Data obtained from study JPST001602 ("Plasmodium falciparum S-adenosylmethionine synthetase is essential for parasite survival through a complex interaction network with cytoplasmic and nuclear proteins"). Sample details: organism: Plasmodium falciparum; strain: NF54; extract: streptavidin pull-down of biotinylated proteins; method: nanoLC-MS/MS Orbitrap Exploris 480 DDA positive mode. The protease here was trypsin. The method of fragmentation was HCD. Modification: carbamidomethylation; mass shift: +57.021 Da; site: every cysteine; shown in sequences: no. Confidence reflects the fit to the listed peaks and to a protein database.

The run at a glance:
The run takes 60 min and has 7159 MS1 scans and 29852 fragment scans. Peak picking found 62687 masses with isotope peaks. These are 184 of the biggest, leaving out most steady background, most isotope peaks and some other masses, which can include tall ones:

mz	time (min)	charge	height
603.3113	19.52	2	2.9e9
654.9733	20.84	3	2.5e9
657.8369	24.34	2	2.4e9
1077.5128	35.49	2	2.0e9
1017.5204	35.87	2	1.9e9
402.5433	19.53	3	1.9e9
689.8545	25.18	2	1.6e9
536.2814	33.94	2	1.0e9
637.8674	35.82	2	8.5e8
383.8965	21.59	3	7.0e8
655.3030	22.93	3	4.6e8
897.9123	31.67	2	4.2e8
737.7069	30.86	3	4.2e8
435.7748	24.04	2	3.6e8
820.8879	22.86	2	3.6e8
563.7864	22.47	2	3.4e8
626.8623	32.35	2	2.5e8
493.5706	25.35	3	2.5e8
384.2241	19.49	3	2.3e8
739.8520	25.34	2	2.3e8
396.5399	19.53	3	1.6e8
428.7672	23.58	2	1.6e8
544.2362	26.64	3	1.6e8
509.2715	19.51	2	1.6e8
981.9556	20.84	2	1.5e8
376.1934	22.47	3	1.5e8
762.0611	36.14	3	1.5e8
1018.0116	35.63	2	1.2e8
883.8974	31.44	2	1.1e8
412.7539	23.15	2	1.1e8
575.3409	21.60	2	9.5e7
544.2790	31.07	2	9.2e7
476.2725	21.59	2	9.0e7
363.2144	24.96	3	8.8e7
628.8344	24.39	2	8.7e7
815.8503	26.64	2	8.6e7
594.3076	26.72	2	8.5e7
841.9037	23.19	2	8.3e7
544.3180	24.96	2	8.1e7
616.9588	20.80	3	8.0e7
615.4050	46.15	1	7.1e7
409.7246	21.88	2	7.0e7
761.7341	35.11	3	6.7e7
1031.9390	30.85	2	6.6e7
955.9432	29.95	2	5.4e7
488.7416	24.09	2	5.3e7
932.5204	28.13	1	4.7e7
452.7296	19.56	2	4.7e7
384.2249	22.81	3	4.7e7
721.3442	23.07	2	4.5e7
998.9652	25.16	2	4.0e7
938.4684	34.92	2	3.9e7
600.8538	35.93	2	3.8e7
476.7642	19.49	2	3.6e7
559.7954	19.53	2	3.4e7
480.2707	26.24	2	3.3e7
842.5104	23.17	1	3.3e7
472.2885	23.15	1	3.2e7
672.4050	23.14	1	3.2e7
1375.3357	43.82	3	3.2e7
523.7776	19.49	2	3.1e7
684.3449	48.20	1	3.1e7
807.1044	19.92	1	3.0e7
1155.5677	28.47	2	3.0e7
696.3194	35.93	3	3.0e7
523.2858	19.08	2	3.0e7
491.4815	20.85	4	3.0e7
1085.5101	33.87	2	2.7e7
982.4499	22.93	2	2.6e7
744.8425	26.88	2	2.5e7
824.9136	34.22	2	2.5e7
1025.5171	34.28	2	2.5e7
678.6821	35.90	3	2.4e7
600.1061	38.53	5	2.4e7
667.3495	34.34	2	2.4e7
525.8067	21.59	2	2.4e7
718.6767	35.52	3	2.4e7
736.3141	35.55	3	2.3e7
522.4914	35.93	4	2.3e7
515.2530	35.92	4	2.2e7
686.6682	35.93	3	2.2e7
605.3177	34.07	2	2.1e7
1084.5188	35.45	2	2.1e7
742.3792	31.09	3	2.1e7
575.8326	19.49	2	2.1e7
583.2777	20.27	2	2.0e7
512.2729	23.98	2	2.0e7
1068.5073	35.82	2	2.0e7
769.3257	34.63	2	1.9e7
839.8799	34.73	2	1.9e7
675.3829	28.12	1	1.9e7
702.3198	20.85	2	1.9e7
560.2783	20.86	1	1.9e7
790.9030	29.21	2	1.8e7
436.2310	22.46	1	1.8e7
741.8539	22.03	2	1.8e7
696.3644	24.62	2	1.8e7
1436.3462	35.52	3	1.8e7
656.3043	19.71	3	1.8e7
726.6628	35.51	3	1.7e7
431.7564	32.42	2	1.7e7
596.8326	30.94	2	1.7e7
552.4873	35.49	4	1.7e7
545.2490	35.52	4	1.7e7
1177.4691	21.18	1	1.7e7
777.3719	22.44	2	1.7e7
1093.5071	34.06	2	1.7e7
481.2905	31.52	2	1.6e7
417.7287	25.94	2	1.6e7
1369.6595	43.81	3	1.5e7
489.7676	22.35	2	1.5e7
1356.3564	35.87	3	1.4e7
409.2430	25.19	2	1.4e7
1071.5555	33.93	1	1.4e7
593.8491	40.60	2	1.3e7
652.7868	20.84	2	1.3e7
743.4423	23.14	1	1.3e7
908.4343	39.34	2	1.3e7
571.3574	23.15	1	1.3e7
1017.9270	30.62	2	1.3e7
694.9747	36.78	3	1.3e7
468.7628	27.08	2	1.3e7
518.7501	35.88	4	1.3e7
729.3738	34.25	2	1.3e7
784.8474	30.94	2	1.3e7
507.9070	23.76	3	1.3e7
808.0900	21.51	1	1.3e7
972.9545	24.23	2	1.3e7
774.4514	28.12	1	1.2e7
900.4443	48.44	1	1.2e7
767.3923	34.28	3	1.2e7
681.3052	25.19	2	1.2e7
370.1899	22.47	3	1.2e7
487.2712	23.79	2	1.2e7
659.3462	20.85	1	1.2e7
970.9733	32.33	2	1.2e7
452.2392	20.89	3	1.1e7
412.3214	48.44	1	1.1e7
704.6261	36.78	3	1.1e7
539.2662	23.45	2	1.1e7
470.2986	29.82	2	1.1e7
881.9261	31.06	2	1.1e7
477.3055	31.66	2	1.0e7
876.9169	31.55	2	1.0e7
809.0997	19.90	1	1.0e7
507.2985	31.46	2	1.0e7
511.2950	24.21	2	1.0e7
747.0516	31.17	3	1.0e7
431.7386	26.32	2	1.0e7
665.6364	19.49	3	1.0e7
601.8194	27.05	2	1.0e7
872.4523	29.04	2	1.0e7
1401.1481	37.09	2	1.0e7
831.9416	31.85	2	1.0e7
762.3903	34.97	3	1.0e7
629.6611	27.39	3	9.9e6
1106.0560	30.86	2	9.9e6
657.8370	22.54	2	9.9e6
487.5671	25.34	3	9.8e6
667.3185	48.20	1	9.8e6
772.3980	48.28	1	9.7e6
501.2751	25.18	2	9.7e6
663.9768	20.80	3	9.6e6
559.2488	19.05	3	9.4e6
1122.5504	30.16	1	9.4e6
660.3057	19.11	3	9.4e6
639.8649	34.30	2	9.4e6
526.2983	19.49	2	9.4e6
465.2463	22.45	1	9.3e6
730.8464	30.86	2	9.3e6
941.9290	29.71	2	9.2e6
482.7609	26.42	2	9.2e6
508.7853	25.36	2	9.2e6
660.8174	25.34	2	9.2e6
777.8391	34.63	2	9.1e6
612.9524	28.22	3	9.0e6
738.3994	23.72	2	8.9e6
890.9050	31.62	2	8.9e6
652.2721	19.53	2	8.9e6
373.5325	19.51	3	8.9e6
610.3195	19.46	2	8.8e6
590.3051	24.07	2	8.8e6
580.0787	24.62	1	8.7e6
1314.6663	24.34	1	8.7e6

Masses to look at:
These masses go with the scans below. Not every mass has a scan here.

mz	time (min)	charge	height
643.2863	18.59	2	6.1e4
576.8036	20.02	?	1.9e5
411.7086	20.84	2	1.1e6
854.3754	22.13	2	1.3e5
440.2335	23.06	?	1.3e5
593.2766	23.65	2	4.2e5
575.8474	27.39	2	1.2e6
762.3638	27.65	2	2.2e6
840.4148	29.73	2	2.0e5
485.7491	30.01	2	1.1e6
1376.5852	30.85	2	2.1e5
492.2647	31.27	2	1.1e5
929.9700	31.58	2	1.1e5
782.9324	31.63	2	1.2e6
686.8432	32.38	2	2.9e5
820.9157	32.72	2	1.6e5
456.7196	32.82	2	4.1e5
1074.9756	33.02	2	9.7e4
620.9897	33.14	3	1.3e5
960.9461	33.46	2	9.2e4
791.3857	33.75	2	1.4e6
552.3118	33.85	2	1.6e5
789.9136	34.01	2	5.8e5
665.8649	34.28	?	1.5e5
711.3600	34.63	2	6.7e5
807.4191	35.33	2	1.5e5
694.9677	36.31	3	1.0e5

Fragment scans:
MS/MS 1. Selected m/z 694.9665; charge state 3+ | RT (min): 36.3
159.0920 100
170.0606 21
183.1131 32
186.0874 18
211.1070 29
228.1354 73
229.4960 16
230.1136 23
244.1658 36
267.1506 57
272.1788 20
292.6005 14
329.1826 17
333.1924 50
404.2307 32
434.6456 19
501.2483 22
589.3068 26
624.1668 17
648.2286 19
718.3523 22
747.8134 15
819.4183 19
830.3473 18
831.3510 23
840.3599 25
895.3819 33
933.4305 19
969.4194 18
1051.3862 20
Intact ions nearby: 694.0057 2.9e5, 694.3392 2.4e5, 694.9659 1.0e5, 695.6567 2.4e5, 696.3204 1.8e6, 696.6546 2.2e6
Peak identities: -
Call: none found

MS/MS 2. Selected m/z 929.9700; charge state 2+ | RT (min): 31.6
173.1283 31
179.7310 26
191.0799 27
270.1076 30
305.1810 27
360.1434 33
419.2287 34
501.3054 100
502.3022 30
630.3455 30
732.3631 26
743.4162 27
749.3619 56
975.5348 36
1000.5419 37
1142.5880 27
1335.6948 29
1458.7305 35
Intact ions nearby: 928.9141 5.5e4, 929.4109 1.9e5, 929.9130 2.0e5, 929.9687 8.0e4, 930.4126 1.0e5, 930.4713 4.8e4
Peak identities: 305.1810 is y3 +TGK | 501.3054 is y5 +PV | 630.3455 is y6 +E | 743.4162 is y7 +I | 1000.5419 is y9 +EQ | 1458.7305 is y13 | 270.1076 is b3-H2O
Call: EASITEEVEQIEPVTGK
Confidence: 0.90

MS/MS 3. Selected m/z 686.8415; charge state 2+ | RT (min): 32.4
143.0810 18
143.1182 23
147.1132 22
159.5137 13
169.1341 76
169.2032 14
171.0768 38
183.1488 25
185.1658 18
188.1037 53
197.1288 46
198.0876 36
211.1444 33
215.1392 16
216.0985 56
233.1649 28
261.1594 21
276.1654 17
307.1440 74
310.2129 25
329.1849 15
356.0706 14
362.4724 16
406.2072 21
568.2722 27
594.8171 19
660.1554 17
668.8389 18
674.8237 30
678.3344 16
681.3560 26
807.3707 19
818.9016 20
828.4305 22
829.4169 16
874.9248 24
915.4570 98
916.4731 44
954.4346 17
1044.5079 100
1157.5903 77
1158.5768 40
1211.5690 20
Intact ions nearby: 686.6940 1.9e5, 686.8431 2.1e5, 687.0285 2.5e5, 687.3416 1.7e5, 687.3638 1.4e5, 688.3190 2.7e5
Peak identities: 276.1654 is y2 +TR | 568.2722 is y4 +YE | 681.3560 is y5 +I | 828.4305 is y6 +F | 915.4570 is y7 +S | 1044.5079 is y8 +E | 1157.5903 is y9 +L | 216.0985 is b2 +NT | 329.1849 is b3 +L | 406.2072 is y6-NH3^2 | 198.0876 is b2-H2O | 188.1037 is a2 | 678.3344 is prec-NH3^2 | 197.1288 is int TL-H2O | 215.1392 is int TL | 233.1649 is int FI-CO | 261.1594 is int FI
Call: NTLESFIYETR
Confidence: 0.99
Apparently also in the isolation window: LPVLVTSHGSIFESNAVCK (3+, m/z 686.70): 147.1132 is y1 | 211.1444 is b2 | 307.1440 is y2 | 310.2129 is b3 | 807.3707 is y7 | 954.4346 is y8 | 1211.5690 is y11

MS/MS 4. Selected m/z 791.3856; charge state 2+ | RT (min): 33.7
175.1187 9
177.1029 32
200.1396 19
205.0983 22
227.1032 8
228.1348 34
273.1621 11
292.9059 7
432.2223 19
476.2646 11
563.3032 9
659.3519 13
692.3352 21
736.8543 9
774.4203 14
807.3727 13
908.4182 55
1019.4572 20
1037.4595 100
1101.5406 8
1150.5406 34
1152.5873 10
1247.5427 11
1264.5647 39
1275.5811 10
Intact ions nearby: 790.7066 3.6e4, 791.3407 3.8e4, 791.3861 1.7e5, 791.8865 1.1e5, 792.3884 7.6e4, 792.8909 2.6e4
Peak identities: 175.1187 is y1 +R | 476.2646 is y4 +GLM | 563.3032 is y5 +S | 692.3352 is y6 +E | 807.3727 is y7 +D | 908.4182 is y8 +T | 1037.4595 is y9 +E | 1150.5406 is y10 +I | 1264.5647 is y11 +N | 205.0983 is b2 +GF | 432.2223 is b4 +IN | 1019.4572 is b9 | 1247.5427 is y11-NH3 | 177.1029 is a2 | 200.1396 is int IN-CO | 228.1348 is int IN
Call: GFINIETDESGLMR
Confidence: 0.99

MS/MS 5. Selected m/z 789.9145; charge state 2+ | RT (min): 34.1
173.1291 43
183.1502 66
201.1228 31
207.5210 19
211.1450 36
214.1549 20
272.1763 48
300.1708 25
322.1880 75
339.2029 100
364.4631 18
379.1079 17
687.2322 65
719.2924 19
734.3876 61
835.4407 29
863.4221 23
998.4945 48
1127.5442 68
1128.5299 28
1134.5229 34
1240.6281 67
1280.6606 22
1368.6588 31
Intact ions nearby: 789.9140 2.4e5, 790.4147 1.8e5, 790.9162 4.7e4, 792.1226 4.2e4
Peak identities: 322.1880 is y2 +FR | 734.3876 is y6 | 835.4407 is y7 +T | 998.4945 is y8 +Y | 1127.5442 is y9 +E | 1240.6281 is y10 +I | 211.1450 is b2 +PL | 339.2029 is b3 +Q | 183.1502 is a2 | 173.1291 is int VT-CO | 201.1228 is int VT
Call: PLQIEYTPVTDFR
Confidence: 0.99

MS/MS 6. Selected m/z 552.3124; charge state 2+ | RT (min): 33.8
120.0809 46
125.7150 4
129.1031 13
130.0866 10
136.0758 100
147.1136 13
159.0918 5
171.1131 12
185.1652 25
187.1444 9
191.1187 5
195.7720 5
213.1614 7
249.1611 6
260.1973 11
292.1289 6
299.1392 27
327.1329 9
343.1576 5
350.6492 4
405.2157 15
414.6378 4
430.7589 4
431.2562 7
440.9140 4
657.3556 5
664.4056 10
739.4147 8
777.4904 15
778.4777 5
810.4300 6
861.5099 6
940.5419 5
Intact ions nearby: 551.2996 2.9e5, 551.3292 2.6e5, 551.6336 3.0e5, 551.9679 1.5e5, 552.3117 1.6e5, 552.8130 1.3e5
Peak identities: 147.1136 is y1 +K | 260.1973 is y2 +L | 664.4056 is y5 +YQI | 777.4904 is y6 +I | 940.5419 is y7 +Y | 327.1329 is b2 +YY | 129.1031 is y1-H2O | 130.0866 is y1-NH3 | 299.1392 is a2 | 292.1289 is int YQ | 405.2157 is int IYQ | 136.0758 is imm Y
Call: YYIYQILK
Confidence: 0.99

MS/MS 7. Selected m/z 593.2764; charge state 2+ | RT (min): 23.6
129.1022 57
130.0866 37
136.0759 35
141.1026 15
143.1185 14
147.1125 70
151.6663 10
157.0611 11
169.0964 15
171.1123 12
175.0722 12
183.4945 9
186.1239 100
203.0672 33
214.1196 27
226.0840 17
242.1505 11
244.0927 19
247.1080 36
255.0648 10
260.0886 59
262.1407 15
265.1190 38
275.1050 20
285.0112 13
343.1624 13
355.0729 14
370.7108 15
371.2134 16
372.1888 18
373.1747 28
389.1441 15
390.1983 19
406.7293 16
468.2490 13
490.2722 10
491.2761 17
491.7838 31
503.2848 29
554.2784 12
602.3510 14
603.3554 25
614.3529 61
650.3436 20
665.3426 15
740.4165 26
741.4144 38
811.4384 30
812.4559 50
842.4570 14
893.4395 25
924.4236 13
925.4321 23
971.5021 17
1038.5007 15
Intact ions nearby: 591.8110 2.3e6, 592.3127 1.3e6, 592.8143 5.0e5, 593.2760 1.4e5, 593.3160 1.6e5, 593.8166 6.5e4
Peak identities: 147.1125 is y1 +K | 262.1407 is y2 +D | 390.1983 is y3 +Q | 503.2848 is y4 +L | 650.3436 is y5 +F | 893.4395 is y7 +NE | 924.4236 is b7 | 129.1022 is y1-H2O | 130.0866 is y1-NH3 | 372.1888 is y3-H2O | 373.1747 is y3-NH3 | 1038.5007 is y8-H2O | 275.1050 is b2-H2O | 389.1441 is b3-H2O | 265.1190 is a2 | 136.0759 is imm Y
Call: EYNEFLQDK
Confidence: 0.99

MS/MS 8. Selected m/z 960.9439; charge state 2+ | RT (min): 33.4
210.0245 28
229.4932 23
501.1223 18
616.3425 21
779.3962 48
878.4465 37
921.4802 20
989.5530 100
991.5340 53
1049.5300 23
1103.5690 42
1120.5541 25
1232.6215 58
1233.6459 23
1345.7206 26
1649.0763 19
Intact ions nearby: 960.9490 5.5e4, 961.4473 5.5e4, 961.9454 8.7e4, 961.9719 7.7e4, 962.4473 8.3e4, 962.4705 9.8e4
Peak identities: 616.3425 is y5 | 779.3962 is y6 +Y | 989.5530 is y8 +PL | 1103.5690 is y9 +N | 1232.6215 is y10 +E | 1345.7206 is y11 +I
Call: GDNCEIENPLYNDVLR
Confidence: 0.90

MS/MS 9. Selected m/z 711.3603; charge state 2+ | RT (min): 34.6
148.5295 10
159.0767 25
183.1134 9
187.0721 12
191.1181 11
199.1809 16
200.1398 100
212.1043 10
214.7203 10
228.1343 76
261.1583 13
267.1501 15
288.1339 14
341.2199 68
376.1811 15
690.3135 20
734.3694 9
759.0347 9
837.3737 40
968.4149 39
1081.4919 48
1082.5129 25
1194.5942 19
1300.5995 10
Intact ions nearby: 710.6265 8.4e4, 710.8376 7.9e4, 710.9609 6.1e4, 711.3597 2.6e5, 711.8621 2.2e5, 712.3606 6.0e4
Peak identities: 261.1583 is y2 +NK | 376.1811 is y3 +D | 690.3135 is y6 +GQE | 837.3737 is y7 +F | 968.4149 is y8 +M | 1081.4919 is y9 +I | 1194.5942 is y10 +I | 228.1343 is b2 +NL | 341.2199 is b3 +I | 200.1398 is a2
Call: NLIIMFGQEDNK
Confidence: 0.99

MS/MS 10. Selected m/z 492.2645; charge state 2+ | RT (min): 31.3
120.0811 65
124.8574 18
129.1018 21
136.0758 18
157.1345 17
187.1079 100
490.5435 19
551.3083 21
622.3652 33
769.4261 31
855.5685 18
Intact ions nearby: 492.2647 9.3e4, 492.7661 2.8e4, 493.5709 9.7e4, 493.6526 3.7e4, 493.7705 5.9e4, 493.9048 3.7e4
Peak identities: 551.3083 is y5 | 622.3652 is y6 +A | 769.4261 is y7 +F | 129.1018 is y1-H2O | 187.1079 is a2 | 120.0811 is imm F
Call: DVFAGFVTK
Confidence: 0.85
Runners-up: something else (prob. 0.15)

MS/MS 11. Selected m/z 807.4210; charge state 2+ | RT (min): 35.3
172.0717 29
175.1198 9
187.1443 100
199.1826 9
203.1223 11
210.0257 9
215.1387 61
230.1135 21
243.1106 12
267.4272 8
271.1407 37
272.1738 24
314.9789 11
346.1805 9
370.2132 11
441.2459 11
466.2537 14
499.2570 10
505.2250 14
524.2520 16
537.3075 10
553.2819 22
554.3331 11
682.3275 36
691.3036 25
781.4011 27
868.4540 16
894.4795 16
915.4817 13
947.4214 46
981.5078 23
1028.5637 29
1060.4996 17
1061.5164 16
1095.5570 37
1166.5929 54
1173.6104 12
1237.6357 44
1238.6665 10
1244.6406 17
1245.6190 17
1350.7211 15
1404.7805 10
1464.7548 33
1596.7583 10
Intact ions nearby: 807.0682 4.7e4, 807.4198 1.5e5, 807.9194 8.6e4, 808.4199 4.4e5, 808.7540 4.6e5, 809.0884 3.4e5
Peak identities: 505.2250 is y5 | 691.3036 is y6 +W | 947.4214 is y9 +GAQ | 1060.4996 is y10 +L | 1244.6406 is y12 +AI | 172.0717 is b2 +GN | 271.1407 is b3 +V | 370.2132 is b4 +V | 441.2459 is b5 +A | 554.3331 is b6 +I | 537.3075 is b6-NH3
Call: GNVVAILGAQWGDEGK
Confidence: 0.99
Apparently also in the isolation window: TLMTQIDGVNLAANSLVESGHPR (3+, m/z 808.42): 175.1198 is y1 | 215.1387 is b2 | 272.1738 is y2 | 346.1805 is b3 | 466.2537 is y4 | 553.2819 is y5 | 682.3275 is y6 | 781.4011 is y7 | 894.4795 is y8 | 981.5078 is y9 | 1095.5570 is y10 | 1166.5929 is y11 | 1237.6357 is y12 | 1350.7211 is y13 | 1464.7548 is y14

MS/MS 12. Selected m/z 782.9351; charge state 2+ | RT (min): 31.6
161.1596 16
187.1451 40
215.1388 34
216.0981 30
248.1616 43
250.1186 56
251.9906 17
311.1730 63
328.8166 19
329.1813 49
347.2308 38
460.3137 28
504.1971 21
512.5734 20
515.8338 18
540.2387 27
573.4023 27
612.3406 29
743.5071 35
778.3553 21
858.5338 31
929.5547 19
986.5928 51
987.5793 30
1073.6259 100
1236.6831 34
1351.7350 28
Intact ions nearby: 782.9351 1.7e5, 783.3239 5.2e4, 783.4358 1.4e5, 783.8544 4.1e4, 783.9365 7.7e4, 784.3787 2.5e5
Peak identities: 248.1616 is y2 +TK | 347.2308 is y3 +V | 460.3137 is y4 +I | 573.4023 is y5 +L | 743.5071 is y7 +GI | 858.5338 is y8 +D | 986.5928 is y10 +GA | 1073.6259 is y11 +S | 1236.6831 is y12 +Y | 215.1388 is b2 +IT | 329.1813 is b3 +N | 311.1730 is b3-H2O | 187.1451 is a2 | 216.0981 is int TN
Call: ITNYSGADGILIVTK
Confidence: 0.99

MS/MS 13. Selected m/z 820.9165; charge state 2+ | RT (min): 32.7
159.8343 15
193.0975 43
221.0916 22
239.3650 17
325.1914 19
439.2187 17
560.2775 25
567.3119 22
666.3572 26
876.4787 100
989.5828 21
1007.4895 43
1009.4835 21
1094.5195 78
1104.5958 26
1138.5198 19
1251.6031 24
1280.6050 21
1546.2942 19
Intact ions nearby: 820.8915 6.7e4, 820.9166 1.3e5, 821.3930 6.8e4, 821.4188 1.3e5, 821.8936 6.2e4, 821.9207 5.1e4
Peak identities: 439.2187 is y3 +EYK | 666.3572 is y5 +NL | 876.4787 is y7 +PL | 989.5828 is y8 +L | 1104.5958 is y9 +D | 221.0916 is b2 +GY | 193.0975 is a2 | 567.3119 is int PLNLE
Call: GYNTTDLPLNLEYK
Confidence: 0.90

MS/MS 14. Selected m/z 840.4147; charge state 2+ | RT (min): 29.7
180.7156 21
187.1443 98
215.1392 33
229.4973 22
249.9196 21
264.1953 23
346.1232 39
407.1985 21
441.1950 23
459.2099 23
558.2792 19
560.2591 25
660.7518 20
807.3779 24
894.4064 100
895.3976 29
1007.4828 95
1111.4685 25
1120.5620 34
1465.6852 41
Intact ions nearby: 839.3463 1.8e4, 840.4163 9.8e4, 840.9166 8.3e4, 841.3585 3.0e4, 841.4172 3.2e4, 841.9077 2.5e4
Peak identities: 407.1985 is y3 +MEK | 807.3779 is y7 | 894.4064 is y8 +S | 1007.4828 is y9 +L | 1120.5620 is y10 +I | 1465.6852 is y13 +TDE | 215.1392 is b2 +TL | 560.2591 is b5 +TDE | 187.1443 is a2 | 346.1232 is int TDE | 459.2099 is int LTDE
Call: TLTDEILSTNNAMEK
Confidence: 0.90

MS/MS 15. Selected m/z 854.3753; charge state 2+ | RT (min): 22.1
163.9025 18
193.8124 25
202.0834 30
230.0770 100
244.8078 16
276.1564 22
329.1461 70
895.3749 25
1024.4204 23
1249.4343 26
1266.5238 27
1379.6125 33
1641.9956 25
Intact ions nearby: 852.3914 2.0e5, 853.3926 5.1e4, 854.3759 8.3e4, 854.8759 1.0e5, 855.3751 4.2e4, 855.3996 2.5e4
Peak identities: 276.1564 is y2 +EK | 895.3749 is y7 | 1024.4204 is y8 +E | 1266.5238 is y10 +NQ | 1379.6125 is y11 +L | 230.0770 is b2 +ND | 329.1461 is b3 +V | 202.0834 is a2
Call: NDVLNQETEEEMEK
Confidence: 0.90

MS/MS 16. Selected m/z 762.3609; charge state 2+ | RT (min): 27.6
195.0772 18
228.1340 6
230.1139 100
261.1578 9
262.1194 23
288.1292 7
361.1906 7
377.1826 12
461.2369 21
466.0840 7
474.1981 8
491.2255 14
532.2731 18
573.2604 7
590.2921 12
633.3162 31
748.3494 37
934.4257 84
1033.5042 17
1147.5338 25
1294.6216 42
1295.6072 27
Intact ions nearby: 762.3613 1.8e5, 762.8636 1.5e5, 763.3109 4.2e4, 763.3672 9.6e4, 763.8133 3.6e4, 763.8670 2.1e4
Peak identities: 461.2369 is y4 | 532.2731 is y5 +A | 633.3162 is y6 +T | 748.3494 is y7 +D | 934.4257 is y8 +W | 1033.5042 is y9 +V | 1147.5338 is y10 +N | 1294.6216 is y11 +F | 230.1139 is b2 +TQ | 377.1826 is b3 +F | 491.2255 is b4 +N | 590.2921 is b5 +V | 474.1981 is b4-NH3 | 573.2604 is b5-NH3 | 262.1194 is int FN | 361.1906 is int FNV
Call: TQFNVWDTAGQEK
Confidence: 0.99

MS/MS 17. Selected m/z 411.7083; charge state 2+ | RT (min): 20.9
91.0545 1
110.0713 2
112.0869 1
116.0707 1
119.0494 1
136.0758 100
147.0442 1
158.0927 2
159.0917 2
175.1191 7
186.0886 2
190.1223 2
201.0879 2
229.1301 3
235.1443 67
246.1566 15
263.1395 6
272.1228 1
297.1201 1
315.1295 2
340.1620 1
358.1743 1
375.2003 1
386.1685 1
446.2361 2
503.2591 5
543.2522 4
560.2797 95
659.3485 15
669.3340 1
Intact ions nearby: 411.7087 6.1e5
Peak identities: -
Call: no reliable match

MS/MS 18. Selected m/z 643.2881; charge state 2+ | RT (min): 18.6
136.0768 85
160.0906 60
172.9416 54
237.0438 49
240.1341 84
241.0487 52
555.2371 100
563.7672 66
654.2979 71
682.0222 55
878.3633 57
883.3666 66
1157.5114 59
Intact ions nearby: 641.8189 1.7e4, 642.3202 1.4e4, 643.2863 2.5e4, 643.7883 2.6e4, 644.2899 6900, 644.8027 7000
Peak identities: 555.2371 is y4 | 654.2979 is y5 +V | 883.3666 is y7 +DN | 240.1341 is b2 +[-17.0265]-QK | 1157.5114 is y9-NH3 | 136.0768 is imm Y
Call: [-17.0265]-QKYDNVYGCR
Confidence: 0.90

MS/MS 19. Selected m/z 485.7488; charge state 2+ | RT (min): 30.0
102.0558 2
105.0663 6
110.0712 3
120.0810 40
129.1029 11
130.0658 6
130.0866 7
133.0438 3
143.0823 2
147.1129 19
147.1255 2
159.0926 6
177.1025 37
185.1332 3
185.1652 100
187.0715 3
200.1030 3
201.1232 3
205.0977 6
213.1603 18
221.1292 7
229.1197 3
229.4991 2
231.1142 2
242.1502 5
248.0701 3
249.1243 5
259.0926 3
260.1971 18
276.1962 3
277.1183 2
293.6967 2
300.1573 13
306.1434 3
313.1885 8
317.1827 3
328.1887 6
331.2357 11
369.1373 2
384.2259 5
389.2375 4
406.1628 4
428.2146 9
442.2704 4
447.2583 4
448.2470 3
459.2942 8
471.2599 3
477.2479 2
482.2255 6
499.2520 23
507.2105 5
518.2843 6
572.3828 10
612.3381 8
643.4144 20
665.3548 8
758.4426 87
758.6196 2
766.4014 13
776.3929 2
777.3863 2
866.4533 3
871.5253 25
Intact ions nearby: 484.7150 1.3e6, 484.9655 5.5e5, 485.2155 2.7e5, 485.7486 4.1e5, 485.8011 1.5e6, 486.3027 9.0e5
Peak identities: 147.1129 is y1 +K | 260.1971 is y2 +L | 389.2375 is y3 +E | 518.2843 is y4 +E | 665.3548 is y5 +F | 766.4014 is y6 +T | 205.0977 is b2 +GF | 306.1434 is b3 +T | 129.1029 is y1-H2O | 130.0866 is y1-NH3 | 177.1025 is a2 | 406.1628 is int FEE | 507.2105 is int TFEE | 102.0558 is imm E | 120.0810 is imm F
Call: GFTFEELK
Confidence: 0.99

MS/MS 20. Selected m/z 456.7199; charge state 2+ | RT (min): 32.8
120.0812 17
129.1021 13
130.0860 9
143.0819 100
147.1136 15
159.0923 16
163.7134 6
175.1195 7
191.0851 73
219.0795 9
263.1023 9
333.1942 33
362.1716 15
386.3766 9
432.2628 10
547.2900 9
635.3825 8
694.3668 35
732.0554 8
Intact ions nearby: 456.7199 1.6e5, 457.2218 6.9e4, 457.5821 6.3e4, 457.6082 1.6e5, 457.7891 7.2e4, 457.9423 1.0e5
Peak identities: 147.1136 is y1 +K | 333.1942 is y2 +W | 432.2628 is y3 +V | 547.2900 is y4 +D | 219.0795 is b2 +SM | 129.1021 is y1-H2O | 130.0860 is y1-NH3 | 191.0851 is a2 | 263.1023 is int FD | 362.1716 is int FDV | 120.0812 is imm F | 159.0923 is imm W
Call: SMFDVWK
Confidence: 0.99

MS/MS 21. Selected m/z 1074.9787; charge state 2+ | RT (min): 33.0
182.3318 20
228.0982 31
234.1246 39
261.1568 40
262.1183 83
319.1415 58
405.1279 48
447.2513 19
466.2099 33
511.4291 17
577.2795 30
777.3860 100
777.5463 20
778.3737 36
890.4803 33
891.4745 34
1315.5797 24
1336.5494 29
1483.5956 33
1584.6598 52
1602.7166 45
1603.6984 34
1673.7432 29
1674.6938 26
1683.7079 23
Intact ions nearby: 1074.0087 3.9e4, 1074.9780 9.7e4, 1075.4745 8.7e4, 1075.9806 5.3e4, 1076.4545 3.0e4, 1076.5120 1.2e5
Peak identities: 261.1568 is y2 +NK | 577.2795 is y5 +NAM | 1336.5494 is y12 | 1483.5956 is y13 +F | 1584.6598 is y14 +T | 1683.7079 is y15 +V | 262.1183 is b2 +NF | 319.1415 is b3 +G | 466.2099 is b4 +F | 234.1246 is a2
Call: NFGFVTFNNSEDAENAMNK
Confidence: 0.90

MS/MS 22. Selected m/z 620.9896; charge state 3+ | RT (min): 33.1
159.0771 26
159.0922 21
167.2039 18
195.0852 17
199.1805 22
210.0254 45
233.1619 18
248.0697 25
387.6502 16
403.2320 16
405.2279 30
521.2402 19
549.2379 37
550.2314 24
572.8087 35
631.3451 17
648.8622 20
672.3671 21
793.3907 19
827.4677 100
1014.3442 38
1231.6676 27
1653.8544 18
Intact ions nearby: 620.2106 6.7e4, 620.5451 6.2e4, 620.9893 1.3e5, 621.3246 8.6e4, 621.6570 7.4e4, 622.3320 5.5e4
Peak identities: 403.2320 is y3 +LDR | 631.3451 is y5 +DL | 827.4677 is y7 +PV | 159.0771 is b2 +GT | 405.2279 is y7-H2O^2
Call: GTDNIEPHGIPVDLLDR
Confidence: 0.90

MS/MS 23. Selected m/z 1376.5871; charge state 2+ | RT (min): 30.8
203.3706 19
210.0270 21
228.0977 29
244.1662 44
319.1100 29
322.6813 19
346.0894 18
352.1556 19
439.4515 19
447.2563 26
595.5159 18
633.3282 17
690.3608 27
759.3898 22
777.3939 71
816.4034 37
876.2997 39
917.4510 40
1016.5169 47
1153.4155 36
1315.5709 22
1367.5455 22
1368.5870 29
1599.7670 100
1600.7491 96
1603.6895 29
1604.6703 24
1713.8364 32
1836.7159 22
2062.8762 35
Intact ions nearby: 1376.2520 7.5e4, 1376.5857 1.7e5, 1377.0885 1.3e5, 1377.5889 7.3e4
Peak identities: 244.1662 is y2 +PK | 759.3898 is y6 | 816.4034 is y7 +G | 917.4510 is y8 +T | 1016.5169 is y9 +V | 1599.7670 is y14 | 1713.8364 is y15 +N | 876.2997 is b7 | 1153.4155 is b9 +YN | 346.0894 is int DDD
Call: [+42.0106]-MDDDKNDYNPEEEVVTGNWNTPK
Confidence: 0.90

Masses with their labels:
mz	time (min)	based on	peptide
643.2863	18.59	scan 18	[-17.0265]-QKYDNVYGCR
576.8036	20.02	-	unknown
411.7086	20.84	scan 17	unknown
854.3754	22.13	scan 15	NDVLNQETEEEMEK
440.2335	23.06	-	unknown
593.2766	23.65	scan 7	EYNEFLQDK
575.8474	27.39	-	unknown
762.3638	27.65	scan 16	TQFNVWDTAGQEK
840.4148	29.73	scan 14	TLTDEILSTNNAMEK
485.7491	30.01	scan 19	GFTFEELK
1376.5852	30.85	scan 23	[+42.0106]-MDDDKNDYNPEEEVVTGNWNTPK
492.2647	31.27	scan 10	DVFAGFVTK
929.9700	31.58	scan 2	EASITEEVEQIEPVTGK
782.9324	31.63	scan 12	ITNYSGADGILIVTK
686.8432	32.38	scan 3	NTLESFIYETR
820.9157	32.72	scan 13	GYNTTDLPLNLEYK
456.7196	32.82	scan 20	SMFDVWK
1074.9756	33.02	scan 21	NFGFVTFNNSEDAENAMNK
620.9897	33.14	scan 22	GTDNIEPHGIPVDLLDR
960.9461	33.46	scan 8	GDNCEIENPLYNDVLR
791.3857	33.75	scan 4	GFINIETDESGLMR
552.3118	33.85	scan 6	YYIYQILK
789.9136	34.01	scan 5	PLQIEYTPVTDFR
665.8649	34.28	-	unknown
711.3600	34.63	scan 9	NLIIMFGQEDNK
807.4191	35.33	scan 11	GNVVAILGAQWGDEGK
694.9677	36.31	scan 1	unknown